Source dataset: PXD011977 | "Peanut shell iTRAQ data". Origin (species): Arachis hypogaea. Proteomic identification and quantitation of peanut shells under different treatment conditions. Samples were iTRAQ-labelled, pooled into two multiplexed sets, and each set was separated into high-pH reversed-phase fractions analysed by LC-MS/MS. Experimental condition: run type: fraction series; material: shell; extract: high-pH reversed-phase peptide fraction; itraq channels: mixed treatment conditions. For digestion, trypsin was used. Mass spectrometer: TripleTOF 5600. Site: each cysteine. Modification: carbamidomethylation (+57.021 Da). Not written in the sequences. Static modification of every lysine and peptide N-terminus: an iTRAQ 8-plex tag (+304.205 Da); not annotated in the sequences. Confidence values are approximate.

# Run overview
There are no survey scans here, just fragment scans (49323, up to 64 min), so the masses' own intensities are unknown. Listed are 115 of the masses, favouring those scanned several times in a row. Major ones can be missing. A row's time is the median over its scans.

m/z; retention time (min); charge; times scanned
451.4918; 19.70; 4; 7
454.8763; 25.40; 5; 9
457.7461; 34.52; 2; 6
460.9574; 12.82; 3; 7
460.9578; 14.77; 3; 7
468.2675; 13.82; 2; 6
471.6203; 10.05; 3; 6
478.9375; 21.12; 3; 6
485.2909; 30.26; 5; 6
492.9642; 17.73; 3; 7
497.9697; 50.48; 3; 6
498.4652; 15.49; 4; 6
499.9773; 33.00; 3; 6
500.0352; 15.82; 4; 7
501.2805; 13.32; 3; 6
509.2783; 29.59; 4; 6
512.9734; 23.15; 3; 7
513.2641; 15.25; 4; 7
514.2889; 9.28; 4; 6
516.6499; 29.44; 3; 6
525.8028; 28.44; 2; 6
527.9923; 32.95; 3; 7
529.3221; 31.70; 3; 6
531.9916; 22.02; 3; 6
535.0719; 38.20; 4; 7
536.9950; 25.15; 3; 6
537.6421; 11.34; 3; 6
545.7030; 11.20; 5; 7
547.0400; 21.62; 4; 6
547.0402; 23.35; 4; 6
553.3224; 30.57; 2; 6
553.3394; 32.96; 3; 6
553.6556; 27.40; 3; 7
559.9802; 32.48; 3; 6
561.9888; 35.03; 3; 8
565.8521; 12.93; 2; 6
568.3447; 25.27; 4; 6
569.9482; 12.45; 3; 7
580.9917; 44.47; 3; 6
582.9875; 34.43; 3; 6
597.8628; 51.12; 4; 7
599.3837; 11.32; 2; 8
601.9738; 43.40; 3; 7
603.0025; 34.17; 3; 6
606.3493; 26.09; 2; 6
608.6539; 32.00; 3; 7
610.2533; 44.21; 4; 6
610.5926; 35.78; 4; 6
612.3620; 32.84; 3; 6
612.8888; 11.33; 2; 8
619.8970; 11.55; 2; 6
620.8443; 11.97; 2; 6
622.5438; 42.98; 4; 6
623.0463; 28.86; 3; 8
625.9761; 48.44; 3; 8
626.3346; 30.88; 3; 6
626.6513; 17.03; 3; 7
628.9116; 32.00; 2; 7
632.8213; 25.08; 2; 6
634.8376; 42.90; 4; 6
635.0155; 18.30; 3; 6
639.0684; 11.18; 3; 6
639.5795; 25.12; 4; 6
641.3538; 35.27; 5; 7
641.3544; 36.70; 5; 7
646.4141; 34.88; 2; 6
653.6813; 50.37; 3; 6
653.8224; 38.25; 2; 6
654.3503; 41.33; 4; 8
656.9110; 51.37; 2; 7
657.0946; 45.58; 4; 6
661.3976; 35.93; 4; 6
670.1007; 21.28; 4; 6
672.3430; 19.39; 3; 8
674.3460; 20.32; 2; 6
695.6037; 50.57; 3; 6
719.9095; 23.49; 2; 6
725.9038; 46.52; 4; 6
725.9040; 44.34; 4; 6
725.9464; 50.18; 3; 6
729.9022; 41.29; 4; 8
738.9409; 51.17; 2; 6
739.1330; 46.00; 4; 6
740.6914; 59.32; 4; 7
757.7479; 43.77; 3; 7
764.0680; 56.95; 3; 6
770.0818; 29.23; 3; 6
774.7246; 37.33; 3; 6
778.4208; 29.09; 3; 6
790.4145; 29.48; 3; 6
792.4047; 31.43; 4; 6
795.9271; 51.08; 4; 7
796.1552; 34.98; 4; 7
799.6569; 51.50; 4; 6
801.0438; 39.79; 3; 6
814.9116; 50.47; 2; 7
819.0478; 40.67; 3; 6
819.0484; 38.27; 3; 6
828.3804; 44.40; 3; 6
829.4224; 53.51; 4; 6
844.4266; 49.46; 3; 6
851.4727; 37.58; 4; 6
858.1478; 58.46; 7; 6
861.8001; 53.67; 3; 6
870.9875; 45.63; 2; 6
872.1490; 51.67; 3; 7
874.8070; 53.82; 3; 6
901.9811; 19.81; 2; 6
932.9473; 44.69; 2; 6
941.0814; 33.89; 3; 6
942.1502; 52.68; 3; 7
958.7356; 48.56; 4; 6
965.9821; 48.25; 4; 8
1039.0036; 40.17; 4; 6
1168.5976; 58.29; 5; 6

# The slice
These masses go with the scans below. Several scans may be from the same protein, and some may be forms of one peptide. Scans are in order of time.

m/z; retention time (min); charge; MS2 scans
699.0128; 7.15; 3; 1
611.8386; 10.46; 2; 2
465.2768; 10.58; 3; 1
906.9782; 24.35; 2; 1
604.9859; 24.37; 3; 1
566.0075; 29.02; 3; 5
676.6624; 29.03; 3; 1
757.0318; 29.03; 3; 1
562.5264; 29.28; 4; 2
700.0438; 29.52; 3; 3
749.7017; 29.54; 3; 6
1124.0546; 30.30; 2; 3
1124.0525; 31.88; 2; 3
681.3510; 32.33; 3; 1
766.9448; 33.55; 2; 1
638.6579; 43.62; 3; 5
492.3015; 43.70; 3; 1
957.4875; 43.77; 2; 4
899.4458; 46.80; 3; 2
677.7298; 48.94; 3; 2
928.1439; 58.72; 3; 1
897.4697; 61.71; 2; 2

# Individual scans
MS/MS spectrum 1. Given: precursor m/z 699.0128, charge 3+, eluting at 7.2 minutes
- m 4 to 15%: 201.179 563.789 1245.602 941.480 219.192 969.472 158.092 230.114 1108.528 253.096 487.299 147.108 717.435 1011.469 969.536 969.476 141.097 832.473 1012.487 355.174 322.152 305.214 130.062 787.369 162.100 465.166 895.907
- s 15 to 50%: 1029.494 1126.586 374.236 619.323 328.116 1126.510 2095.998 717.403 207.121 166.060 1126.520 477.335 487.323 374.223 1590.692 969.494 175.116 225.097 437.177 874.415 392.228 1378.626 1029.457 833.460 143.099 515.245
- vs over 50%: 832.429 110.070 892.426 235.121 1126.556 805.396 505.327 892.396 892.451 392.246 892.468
Matches:
- SLPDDHPHSWTQQSR [almost certain, 99%]
Fragment annotation:
y1	175.116
y5	619.323
y6	805.396
y7	892.426
y8	1029.494
y8 2+	515.245
y9	1126.556
y11	1378.626
y13	1590.692
b1	392.246
b2	505.327
b4	717.403
b5	832.429
b6	969.494
y1-NH3	158.092
y7-H2O	874.415
y8-H2O	1011.469
y9-H2O	1108.528
y10-H2O	1245.602
b2-H2O	487.323
a2	477.335
int. HS	225.097
int. TQ	230.114
int. HP	235.121
int. PHS	322.152
int. PDD	328.116
imm. H	110.070
whole tag	305.214

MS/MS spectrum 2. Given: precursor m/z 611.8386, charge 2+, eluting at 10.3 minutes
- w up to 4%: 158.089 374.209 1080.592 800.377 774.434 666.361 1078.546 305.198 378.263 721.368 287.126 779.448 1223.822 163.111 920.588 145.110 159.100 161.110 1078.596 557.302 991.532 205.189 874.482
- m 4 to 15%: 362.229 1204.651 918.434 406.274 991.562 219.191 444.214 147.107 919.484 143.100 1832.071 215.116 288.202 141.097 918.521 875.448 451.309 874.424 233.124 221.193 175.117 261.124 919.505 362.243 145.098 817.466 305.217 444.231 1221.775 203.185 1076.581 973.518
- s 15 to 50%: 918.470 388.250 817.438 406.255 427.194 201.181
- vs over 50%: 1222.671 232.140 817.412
Matches:
- TPYLPDGR [more likely than not, 75%]
Fragment annotation:
y1	175.117
y2	232.140
y4	444.214
y5	557.302
y7	817.412
b1	406.255
b3	666.361
b4	779.448
b6	991.532
y1-NH3	158.089
y2-NH3	215.116
y4-NH3	427.194
y7-NH3	800.377
b6-H2O	973.518
a1	378.263

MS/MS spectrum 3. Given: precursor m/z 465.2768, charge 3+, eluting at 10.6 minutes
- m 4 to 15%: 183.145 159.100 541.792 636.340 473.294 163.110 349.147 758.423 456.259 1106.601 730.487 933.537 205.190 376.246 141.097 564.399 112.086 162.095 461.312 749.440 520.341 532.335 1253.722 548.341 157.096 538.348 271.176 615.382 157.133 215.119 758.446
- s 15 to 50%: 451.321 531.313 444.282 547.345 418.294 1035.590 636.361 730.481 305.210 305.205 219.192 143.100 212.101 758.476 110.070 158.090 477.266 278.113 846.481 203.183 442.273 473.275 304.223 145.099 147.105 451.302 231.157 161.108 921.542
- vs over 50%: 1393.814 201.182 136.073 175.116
Matches:
- RSPLYNALR [almost certain, 99%]
Fragment annotation:
y1	175.116
y4	473.275
y5	636.340
y6	749.440
y7	846.481
b1	461.312
b1 2+	231.157
b2	548.341
b4	758.476
b5	921.542
b6	1035.590
b7	1106.601
y1-NH3	158.090
y2-NH3	271.176
y4-NH3	456.259
b2-NH3	531.313
a2	520.341
a4	730.481
precursor	1393.814
int. YNA	349.147
imm. R-NH3	112.086
imm. Y	136.073
whole tag	305.210

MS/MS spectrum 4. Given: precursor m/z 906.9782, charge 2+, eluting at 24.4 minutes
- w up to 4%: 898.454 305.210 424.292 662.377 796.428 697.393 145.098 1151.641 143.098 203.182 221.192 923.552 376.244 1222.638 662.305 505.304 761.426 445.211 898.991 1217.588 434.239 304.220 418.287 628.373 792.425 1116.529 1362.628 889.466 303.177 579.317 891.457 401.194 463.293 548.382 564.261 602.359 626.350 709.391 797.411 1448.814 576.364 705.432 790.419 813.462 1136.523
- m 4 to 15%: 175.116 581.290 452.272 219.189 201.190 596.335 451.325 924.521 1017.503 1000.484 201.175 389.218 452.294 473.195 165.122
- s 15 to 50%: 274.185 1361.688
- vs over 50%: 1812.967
Matches:
- FGSTVQQVASDDVR [almost certain, 99%]
Fragment annotation:
y1	175.116
y2	274.185
y3	389.218
y6	662.305
y9	1017.503
y13	1361.688
b3	596.335
b4	697.393
b6	924.521
b8	1151.641
y9-NH3	1000.484
a1	424.292
precursor-NH3 2+	898.454

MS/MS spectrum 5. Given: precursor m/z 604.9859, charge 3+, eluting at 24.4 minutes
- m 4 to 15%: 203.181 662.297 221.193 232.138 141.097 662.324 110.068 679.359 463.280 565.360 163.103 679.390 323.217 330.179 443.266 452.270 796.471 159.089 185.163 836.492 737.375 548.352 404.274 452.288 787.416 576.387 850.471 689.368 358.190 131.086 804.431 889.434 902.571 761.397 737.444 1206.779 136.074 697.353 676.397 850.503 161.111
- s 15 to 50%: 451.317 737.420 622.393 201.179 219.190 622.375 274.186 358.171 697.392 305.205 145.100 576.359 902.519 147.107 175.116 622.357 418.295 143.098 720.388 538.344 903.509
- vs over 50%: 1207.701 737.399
Same neutral mass as scan 4, at another charge and at about the same time. The peaks in common include scan 4's b4, y1, y2 and y6.
Matches:
- FGSTVQQVASDDVR [highly likely, 90%]
Fragment annotation:
y1	175.116
y2	274.186
y6	662.297
y8	889.434
b1	452.288
b4	697.392
b4-H2O	679.359

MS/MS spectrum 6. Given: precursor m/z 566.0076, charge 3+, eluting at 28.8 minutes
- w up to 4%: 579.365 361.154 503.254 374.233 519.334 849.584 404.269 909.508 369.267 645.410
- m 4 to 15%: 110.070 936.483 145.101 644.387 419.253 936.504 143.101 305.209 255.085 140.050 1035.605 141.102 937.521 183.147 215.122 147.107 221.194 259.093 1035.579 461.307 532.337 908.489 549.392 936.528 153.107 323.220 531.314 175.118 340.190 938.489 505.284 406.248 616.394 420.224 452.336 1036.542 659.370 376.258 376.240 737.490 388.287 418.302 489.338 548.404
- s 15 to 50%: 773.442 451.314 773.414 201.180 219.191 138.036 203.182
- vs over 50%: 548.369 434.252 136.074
Matches:
- EPIEYVIPK [almost certain, 99%]
Fragment annotation:
y1	451.314
y2	548.369
b1	434.252
b2	531.314
b3	644.387
b4	773.442
b5	936.504
b6	1035.579
y6-NH3	1035.605
a3	616.394
int. PIEY	503.254
imm. Y	136.074

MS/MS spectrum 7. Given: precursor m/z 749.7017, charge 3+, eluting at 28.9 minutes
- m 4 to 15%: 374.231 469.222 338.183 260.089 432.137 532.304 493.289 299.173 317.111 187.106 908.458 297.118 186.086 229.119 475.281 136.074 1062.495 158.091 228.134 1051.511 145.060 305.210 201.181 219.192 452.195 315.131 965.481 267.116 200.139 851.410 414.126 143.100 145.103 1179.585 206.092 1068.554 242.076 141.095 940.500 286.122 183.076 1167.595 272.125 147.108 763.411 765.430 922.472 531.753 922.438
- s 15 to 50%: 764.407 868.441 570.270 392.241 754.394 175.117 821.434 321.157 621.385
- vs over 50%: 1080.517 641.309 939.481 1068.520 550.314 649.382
Matches:
- STGVDGSGDVEANLATMYR [almost certain, 99%]
Fragment annotation:
y1	175.117
y2	338.183
y3	469.222
y4	570.270
y5	641.309
y5 2+	321.157
y6	754.394
y7	868.441
y8	939.481
y9	1068.520
y10	1167.595
b1	392.241
b2	493.289
b3	550.314
b4	649.382
b5	764.407
b6	821.434
b7	908.458
b8	965.481
b9	1080.517
b10	1179.585
y1-NH3	158.091
y3-NH3	452.195
y7-NH3	851.410
y8-NH3	922.438
b2-H2O	475.281
b3-H2O	532.304
b9-H2O	1062.495
a4	621.385
int. GS	145.060
int. AN	186.086
int. NL-CO	200.139
int. NL	228.134
int. VE	229.119
int. DGS-H2O	242.076
int. DGS	260.089
int. GVD	272.125
int. EAN-H2O	297.118
int. ANL	299.173
int. EAN	315.131
int. DGSG	317.111
imm. Y	136.074
whole tag	305.210

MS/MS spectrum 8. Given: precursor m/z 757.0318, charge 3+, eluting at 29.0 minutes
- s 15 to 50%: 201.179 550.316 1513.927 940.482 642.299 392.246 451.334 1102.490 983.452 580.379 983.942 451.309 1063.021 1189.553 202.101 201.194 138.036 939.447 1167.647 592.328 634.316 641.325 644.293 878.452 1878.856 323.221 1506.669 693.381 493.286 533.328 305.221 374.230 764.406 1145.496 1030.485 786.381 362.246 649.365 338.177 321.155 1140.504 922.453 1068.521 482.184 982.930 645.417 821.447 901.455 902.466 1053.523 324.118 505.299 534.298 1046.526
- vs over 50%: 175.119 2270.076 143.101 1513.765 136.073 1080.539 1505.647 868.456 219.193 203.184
Compared with scan 7, this peptide measures about 21.99 Da heavier. Recurring here: that scan's b1, b2, b3, b5, y1, y2, y5 2+ and y9. Moved by the same mass: that scan's b9 to 1102.490.
Matches:
- STGVDGSGDVEANLATMYR with a sodium ion in place of a proton (+21.982 Da) (unlocalised) [highly likely, 90%]
Fragment annotation:
y1	175.119
y2	338.177
y5 2+	321.155
y9	1068.521
y14	1505.647
b1	392.246
b2	493.286
b3	550.316
b5	764.406
b9	1102.490
y8-NH3	922.453
y11-NH3 2+	644.293

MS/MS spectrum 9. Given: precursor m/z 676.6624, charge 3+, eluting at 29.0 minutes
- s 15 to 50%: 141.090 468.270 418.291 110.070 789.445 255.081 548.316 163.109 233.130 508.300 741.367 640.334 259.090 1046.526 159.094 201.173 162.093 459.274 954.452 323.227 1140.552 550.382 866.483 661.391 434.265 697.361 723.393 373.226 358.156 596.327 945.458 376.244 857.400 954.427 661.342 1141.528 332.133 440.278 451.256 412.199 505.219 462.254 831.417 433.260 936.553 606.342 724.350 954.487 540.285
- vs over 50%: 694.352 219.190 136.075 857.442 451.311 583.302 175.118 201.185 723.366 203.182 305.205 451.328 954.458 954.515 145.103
Matches:
- YDGTFGEPYGEGYIR [almost certain, 99%]
Fragment annotation:
y1	175.118
y3	451.256
y6	694.352
y7	857.400
y8	954.458
y10	1140.552
b1	468.270
b2	583.302
b3	640.334
b4	741.367
b6	945.458
b4-H2O	723.366
a1	440.278
imm. Y	136.075

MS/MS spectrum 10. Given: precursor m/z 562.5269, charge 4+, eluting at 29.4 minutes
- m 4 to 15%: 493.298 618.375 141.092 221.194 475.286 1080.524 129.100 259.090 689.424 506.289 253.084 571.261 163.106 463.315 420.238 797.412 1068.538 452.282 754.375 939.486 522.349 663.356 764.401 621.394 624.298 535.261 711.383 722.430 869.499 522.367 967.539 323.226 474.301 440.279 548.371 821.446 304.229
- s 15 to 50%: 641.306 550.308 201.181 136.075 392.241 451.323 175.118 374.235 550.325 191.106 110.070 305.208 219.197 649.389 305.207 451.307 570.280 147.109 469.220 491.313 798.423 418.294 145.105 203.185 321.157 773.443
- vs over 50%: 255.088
Same neutral mass as scan 7, in a different charge state. The peaks in common include that scan's b6, b9, y1, y3, y4, y5, y5 2+ and y8.
Matches:
- STGVDGSGDVEANLATMYR [almost certain, 99%]
Fragment annotation:
y1	175.118
y3	469.220
y4	570.280
y5	641.306
y5 2+	321.157
y8	939.486
b1	392.241
b2	493.298
b3	550.308
b4	649.389
b5	764.401
b6	821.446
b9	1080.524
b2-H2O	475.286
imm. Y	136.075

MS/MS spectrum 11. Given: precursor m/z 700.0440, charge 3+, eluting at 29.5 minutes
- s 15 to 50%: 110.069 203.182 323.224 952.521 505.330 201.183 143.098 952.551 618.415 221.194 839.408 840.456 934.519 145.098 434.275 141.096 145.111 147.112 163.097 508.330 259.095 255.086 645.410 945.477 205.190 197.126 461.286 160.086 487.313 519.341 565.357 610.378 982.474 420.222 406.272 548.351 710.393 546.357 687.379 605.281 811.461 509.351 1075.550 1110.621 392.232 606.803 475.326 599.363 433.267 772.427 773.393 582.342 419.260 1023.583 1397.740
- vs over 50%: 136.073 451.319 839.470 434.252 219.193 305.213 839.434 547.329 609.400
Matches:
- ELYEIASTN[+0.9840]YTGK [highly likely, 85%]
- ELYEIASTNYTGK as its M+1 isotope [less likely, 5%]
Fragment annotation for the leading candidate:
y1	451.319
y2	508.330
y7	1075.550
b1	434.252
b2	547.329
b3	710.393
b4	839.434
b5	952.521
b6	1023.583
b7	1110.621
b5-H2O	934.519
a2	519.341
imm. Y	136.073
whole tag	305.213

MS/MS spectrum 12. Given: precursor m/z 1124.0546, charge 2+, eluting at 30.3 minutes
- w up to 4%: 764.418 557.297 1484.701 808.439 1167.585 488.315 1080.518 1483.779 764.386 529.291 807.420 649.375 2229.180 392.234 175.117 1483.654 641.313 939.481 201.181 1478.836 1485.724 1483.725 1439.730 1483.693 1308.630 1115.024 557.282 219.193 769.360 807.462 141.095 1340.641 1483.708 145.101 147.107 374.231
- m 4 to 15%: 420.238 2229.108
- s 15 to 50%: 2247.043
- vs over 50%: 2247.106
The same neutral mass as scan 7, in a different charge state. Shared peaks include that scan's b4, b5, b9, y1, y5, y8 and y10.
Matches:
- STGVDGSGDVEANLATMYR [highly likely, 90%]
Fragment annotation:
y1	175.117
y5	641.313
y8	939.481
y10	1167.585
y14	1483.693
b4	649.375
b5	764.418
b9	1080.518
b11	1308.630
precursor-H2O 2+	1115.024
precursor	2247.106

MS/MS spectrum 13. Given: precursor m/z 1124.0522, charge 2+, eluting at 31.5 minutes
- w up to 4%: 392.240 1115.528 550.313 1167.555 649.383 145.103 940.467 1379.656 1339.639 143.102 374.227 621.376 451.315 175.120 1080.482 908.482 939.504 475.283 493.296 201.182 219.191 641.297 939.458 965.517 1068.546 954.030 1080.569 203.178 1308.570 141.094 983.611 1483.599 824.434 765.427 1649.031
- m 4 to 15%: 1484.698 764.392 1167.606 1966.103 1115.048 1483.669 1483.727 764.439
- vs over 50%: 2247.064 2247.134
Same precursor as scan 12. Shared peaks include scan 12's b4, y1, y10 and y14.
Matches:
- STGVDGSGDVEANLATMYR [highly likely, 90%]
Fragment annotation:
y1	175.120
y5	641.297
y8	939.458
y10	1167.606
y12	1339.639
y14	1483.669
b1	392.240
b2	493.296
b3	550.313
b4	649.383
b12	1379.656
b2-H2O	475.283
precursor-H2O 2+	1115.048
precursor-NH3 2+	1115.528

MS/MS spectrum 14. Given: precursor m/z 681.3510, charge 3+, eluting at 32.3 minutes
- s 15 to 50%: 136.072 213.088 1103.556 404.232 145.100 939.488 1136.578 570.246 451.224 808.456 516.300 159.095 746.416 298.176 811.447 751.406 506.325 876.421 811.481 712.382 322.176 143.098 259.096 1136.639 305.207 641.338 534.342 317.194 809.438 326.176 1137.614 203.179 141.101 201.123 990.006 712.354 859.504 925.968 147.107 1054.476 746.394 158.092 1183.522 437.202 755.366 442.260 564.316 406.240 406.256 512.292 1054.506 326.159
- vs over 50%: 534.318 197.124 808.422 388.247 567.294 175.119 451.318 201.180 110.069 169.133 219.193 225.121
Matches:
- TQPN[+0.9840]IEDMGALYSAAR [highly likely, 95%]
Fragment annotation:
y1	175.119
y3	317.194
y4	404.232
y5	567.294
y7	751.406
y8	808.422
y9	939.488
y10	1054.506
y11	1183.522
b1	406.256
b2	534.318
b4	746.394
b7	1103.556
y1-NH3	158.092
b2-H2O	516.300
a2	506.325

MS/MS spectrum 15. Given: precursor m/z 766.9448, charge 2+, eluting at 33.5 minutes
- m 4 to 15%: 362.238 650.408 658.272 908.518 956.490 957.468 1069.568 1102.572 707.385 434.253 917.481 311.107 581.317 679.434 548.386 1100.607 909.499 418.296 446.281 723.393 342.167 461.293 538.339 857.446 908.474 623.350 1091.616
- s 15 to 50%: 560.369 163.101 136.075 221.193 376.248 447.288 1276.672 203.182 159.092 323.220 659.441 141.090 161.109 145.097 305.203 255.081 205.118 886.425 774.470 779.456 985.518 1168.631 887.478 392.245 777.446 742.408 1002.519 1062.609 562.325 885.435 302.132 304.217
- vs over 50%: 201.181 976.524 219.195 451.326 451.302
Matches: no peptide assigned
Several fragments fit a peptide of similar m/z: AALVDSDWNIEEAQK (3+, m/z 766.41): b2 447.288, b3 560.369, b4 659.441, b5 774.470, y4 779.456, b7 976.524

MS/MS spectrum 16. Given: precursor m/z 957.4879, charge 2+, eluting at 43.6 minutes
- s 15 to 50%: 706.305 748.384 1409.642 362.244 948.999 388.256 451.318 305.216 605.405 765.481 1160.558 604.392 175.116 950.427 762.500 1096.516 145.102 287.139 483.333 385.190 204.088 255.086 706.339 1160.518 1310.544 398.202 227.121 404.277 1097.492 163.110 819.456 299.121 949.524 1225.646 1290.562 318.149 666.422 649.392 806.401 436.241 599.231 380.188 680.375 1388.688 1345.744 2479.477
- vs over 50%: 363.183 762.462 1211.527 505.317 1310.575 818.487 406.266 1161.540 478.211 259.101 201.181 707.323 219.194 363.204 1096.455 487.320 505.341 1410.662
Matches:
- TVVVDFAGDLDDGMR [almost certain, 99%]
Fragment annotation:
y1	175.116
y3	363.183
y4	478.211
y6	706.305
y10	1096.455
y12	1310.575
y13	1409.642
b1	406.266
b3	604.392
b5	818.487
b2-H2O	487.320

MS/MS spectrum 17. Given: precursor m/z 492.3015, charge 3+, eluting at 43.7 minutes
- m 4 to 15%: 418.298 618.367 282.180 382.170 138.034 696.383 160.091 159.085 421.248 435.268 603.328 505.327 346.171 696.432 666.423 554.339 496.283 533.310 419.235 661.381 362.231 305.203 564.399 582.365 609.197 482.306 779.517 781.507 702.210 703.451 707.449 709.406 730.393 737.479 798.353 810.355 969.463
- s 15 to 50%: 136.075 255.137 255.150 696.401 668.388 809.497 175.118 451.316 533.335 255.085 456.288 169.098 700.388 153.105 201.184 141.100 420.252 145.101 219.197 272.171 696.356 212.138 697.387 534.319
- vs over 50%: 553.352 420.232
Matches:
- DLYLLPALPR [almost certain, 99%]
Fragment annotation:
y1	175.118
y2	272.171
y4	456.288
y5	553.352
y6	666.423
y7	779.517
b1	420.232
b2	533.310
b3	696.383
y2-NH3	255.150
a2	505.327
a3	668.388
int. LPA	282.180
imm. Y	136.075

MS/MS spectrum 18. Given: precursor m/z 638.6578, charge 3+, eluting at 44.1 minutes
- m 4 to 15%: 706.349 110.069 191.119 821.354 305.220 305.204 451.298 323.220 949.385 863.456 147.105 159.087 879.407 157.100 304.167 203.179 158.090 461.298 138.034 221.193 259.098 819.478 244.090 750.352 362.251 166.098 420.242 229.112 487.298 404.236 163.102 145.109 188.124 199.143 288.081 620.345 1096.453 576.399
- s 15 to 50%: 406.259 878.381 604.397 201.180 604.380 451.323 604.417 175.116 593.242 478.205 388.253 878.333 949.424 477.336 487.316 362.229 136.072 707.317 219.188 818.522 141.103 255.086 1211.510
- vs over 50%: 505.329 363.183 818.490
The same neutral mass as scan 16, at another charge and at about the same time. Recurring here: that scan's b1, b3, b5, y1, y3, y4 and y10.
Matches:
- TVVVDFAGDLDDGMR [almost certain, 99%]
Fragment annotation:
y1	175.116
y3	363.183
y4	478.205
y5	593.242
y7	821.354
y8	878.381
y10	1096.453
y11	1211.510
b1	406.259
b2	505.329
b3	604.397
b5	818.490
y1-NH3	158.090
b2-H2O	487.316
a2	477.336
a3	576.399
int. VV	199.143
int. DDG	288.081

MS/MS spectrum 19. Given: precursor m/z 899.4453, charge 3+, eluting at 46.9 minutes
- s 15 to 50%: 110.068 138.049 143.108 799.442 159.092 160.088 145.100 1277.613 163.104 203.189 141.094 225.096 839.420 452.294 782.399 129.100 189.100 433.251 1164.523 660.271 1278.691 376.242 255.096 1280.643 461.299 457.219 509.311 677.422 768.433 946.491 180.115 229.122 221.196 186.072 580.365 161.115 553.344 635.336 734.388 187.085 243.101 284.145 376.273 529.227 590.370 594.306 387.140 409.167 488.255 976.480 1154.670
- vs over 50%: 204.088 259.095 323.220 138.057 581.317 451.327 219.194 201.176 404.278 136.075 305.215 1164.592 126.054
Matches: none found

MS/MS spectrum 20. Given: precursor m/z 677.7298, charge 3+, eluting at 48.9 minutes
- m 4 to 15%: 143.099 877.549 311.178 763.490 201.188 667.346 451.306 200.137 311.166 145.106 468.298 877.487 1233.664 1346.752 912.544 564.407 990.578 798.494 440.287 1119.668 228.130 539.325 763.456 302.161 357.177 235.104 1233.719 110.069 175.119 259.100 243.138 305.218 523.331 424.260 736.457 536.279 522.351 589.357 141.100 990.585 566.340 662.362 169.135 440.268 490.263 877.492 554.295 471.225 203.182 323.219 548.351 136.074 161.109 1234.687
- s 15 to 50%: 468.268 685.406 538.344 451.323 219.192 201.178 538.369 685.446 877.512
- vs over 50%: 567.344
Matches:
- YVPVNLENIFSK [almost certain, 99%]
Fragment annotation:
y1	451.323
y2	538.344
y3	685.406
y4	798.494
y5	912.544
b1	468.268
b2	567.344
b4	763.456
b5	877.512
b6	990.585
b8	1233.664
b9	1346.752
a1	440.287
int. FS	235.104
int. PVN	311.166
imm. Y	136.074

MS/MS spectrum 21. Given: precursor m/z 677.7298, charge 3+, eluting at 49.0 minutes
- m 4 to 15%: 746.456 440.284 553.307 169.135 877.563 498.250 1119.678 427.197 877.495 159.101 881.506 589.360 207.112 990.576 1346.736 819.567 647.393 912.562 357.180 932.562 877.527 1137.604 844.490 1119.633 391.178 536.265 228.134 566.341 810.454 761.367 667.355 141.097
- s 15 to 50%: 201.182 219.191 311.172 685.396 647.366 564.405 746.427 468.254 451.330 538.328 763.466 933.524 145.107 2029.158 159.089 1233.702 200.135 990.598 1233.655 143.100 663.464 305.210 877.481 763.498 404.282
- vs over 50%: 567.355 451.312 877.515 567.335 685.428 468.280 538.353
The same precursor as scan 20 and at about the same time. The peaks in common include that scan's b4, b5, b6, b8, b9, y1, y2 and y5.
Matches:
- YVPVNLENIFSK [almost certain, 99%]
Fragment annotation:
y1	451.312
y2	538.353
y3	685.428
y5	912.562
b1	468.280
b2	567.335
b4	763.466
b5	877.515
b6	990.598
b7	1119.633
b8	1233.655
b9	1346.736
a1	440.284
int. PVN	311.172
int. NLE	357.180

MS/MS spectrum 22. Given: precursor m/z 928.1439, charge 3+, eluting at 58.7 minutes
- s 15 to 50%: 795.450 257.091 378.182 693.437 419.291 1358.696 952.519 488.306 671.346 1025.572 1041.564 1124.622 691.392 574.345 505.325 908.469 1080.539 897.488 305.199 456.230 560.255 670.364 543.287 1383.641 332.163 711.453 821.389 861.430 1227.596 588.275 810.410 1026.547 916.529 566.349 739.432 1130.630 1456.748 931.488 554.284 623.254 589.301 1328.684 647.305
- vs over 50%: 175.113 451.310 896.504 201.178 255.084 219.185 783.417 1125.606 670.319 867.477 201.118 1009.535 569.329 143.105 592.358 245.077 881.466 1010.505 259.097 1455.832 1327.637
Matches:
- ISSFQTDEDPSFVELLFQYGR [almost certain, 99%]
Fragment annotation:
y5	670.319
y6	783.417
y7	896.504
y9	1124.622
y11	1358.696
b2	505.325
b3	592.358
b4	739.432
b5	867.477
b9	1327.637
y3-NH3	378.182
y9-NH3 2+	554.284
y11-NH3 2+	671.346
b3-H2O	574.345
int. PSF	332.163

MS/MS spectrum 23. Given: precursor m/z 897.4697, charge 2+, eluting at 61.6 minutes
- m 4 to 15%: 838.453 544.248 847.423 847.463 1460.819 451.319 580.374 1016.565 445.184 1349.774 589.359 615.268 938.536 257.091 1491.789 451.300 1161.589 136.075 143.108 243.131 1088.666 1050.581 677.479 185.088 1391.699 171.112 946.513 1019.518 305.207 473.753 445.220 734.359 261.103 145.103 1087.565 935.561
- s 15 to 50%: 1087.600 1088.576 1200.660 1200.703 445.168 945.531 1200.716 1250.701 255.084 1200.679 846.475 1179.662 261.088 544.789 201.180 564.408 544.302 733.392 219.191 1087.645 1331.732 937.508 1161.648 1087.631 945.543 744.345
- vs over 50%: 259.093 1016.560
Matches:
- AANGDIVAAIMELTT [highly likely, 90%]
Fragment annotation:
b5	733.392
b6	846.475
b7	945.531
b8	1016.565
b9	1087.600
b10	1200.679
b11	1331.732
y4-H2O	445.220
b3-NH3	544.302

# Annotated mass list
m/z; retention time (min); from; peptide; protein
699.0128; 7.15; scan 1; SLPDDHPHSWTQQSR; Tyrosinase copper-binding domain-containing protein (A0A445DP80)
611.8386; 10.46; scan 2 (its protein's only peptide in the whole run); TPYLPDGR (uncertain); 4-hydroxy-tetrahydrodipicolinate synthase (A0A444ZLG2), if the peptide is right (rests on one peptide)
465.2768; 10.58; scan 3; RSPLYNALR; Tyrosinase copper-binding domain-containing protein (A0A445DP80)
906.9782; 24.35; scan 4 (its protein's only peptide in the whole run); FGSTVQQVASDDVR; SAC domain-containing protein (A0A444WUZ4) (rests on one peptide)
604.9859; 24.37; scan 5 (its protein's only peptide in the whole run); FGSTVQQVASDDVR; SAC domain-containing protein (A0A444WUZ4) (rests on one peptide)
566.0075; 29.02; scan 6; EPIEYVIPK; Tyrosinase copper-binding domain-containing protein (A0A445DP80)
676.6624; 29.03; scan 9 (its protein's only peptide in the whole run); YDGTFGEPYGEGYIR; Uncharacterized protein (A0A445BC66) (rests on one peptide)
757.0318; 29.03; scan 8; STGVDGSGDVEANLATMYR, carrying a sodium ion in place of a proton (+21.982 Da) at an undetermined site; Tyrosinase copper-binding domain-containing protein (A0A445DP80)
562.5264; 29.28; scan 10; STGVDGSGDVEANLATMYR; Tyrosinase copper-binding domain-containing protein (A0A445DP80)
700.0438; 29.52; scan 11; ELYEIASTN[+0.9840]YTGK; GST C-terminal domain-containing protein (A0A444ZJ26)
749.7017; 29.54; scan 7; STGVDGSGDVEANLATMYR; Tyrosinase copper-binding domain-containing protein (A0A445DP80)
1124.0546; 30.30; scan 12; STGVDGSGDVEANLATMYR; Tyrosinase copper-binding domain-containing protein (A0A445DP80)
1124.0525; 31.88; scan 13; STGVDGSGDVEANLATMYR; Tyrosinase copper-binding domain-containing protein (A0A445DP80)
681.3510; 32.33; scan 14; TQPN[+0.9840]IEDMGALYSAAR; Tyrosinase copper-binding domain-containing protein (A0A445DP80)
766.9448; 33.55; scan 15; unassigned; -
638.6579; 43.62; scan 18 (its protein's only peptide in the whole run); TVVVDFAGDLDDGMR; Very-long-chain 3-oxoacyl-CoA reductase (A0A444X096) (rests on one peptide)
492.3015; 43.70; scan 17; DLYLLPALPR; Alpha-L-fucosidase (A0A6B9VDQ0)
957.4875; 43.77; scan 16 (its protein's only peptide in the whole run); TVVVDFAGDLDDGMR; Very-long-chain 3-oxoacyl-CoA reductase (A0A444X096) (rests on one peptide)
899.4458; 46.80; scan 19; unassigned; -
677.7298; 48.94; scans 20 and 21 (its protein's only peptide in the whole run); YVPVNLENIFSK; Peroxygenase (A0A444XQT1) (rests on one peptide)
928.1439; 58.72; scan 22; ISSFQTDEDPSFVELLFQYGR; Alpha-L-fucosidase (A0A6B9VDQ0)
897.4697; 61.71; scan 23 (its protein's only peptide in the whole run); AANGDIVAAIMELTT; NAC-A/B domain-containing protein (A0A444XAE3) (rests on one peptide)

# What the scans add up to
- Scans 1, 3, 6, 7, 8, 10, 12, 13 and 14: 5 peptides of Tyrosinase copper-binding domain-containing protein (Ahy_A03g010959, A0A445DP80). These scans cover residues 113-121, 149-163, 238-246, 264-282 and 331-346 of its 573 residues.
- Scans 17 and 22: 2 peptides of Alpha-L-fucosidase (DS421_19g673060, A0A6B9VDQ0). These scans cover residues 396-416 and 778-787 of its 862 residues.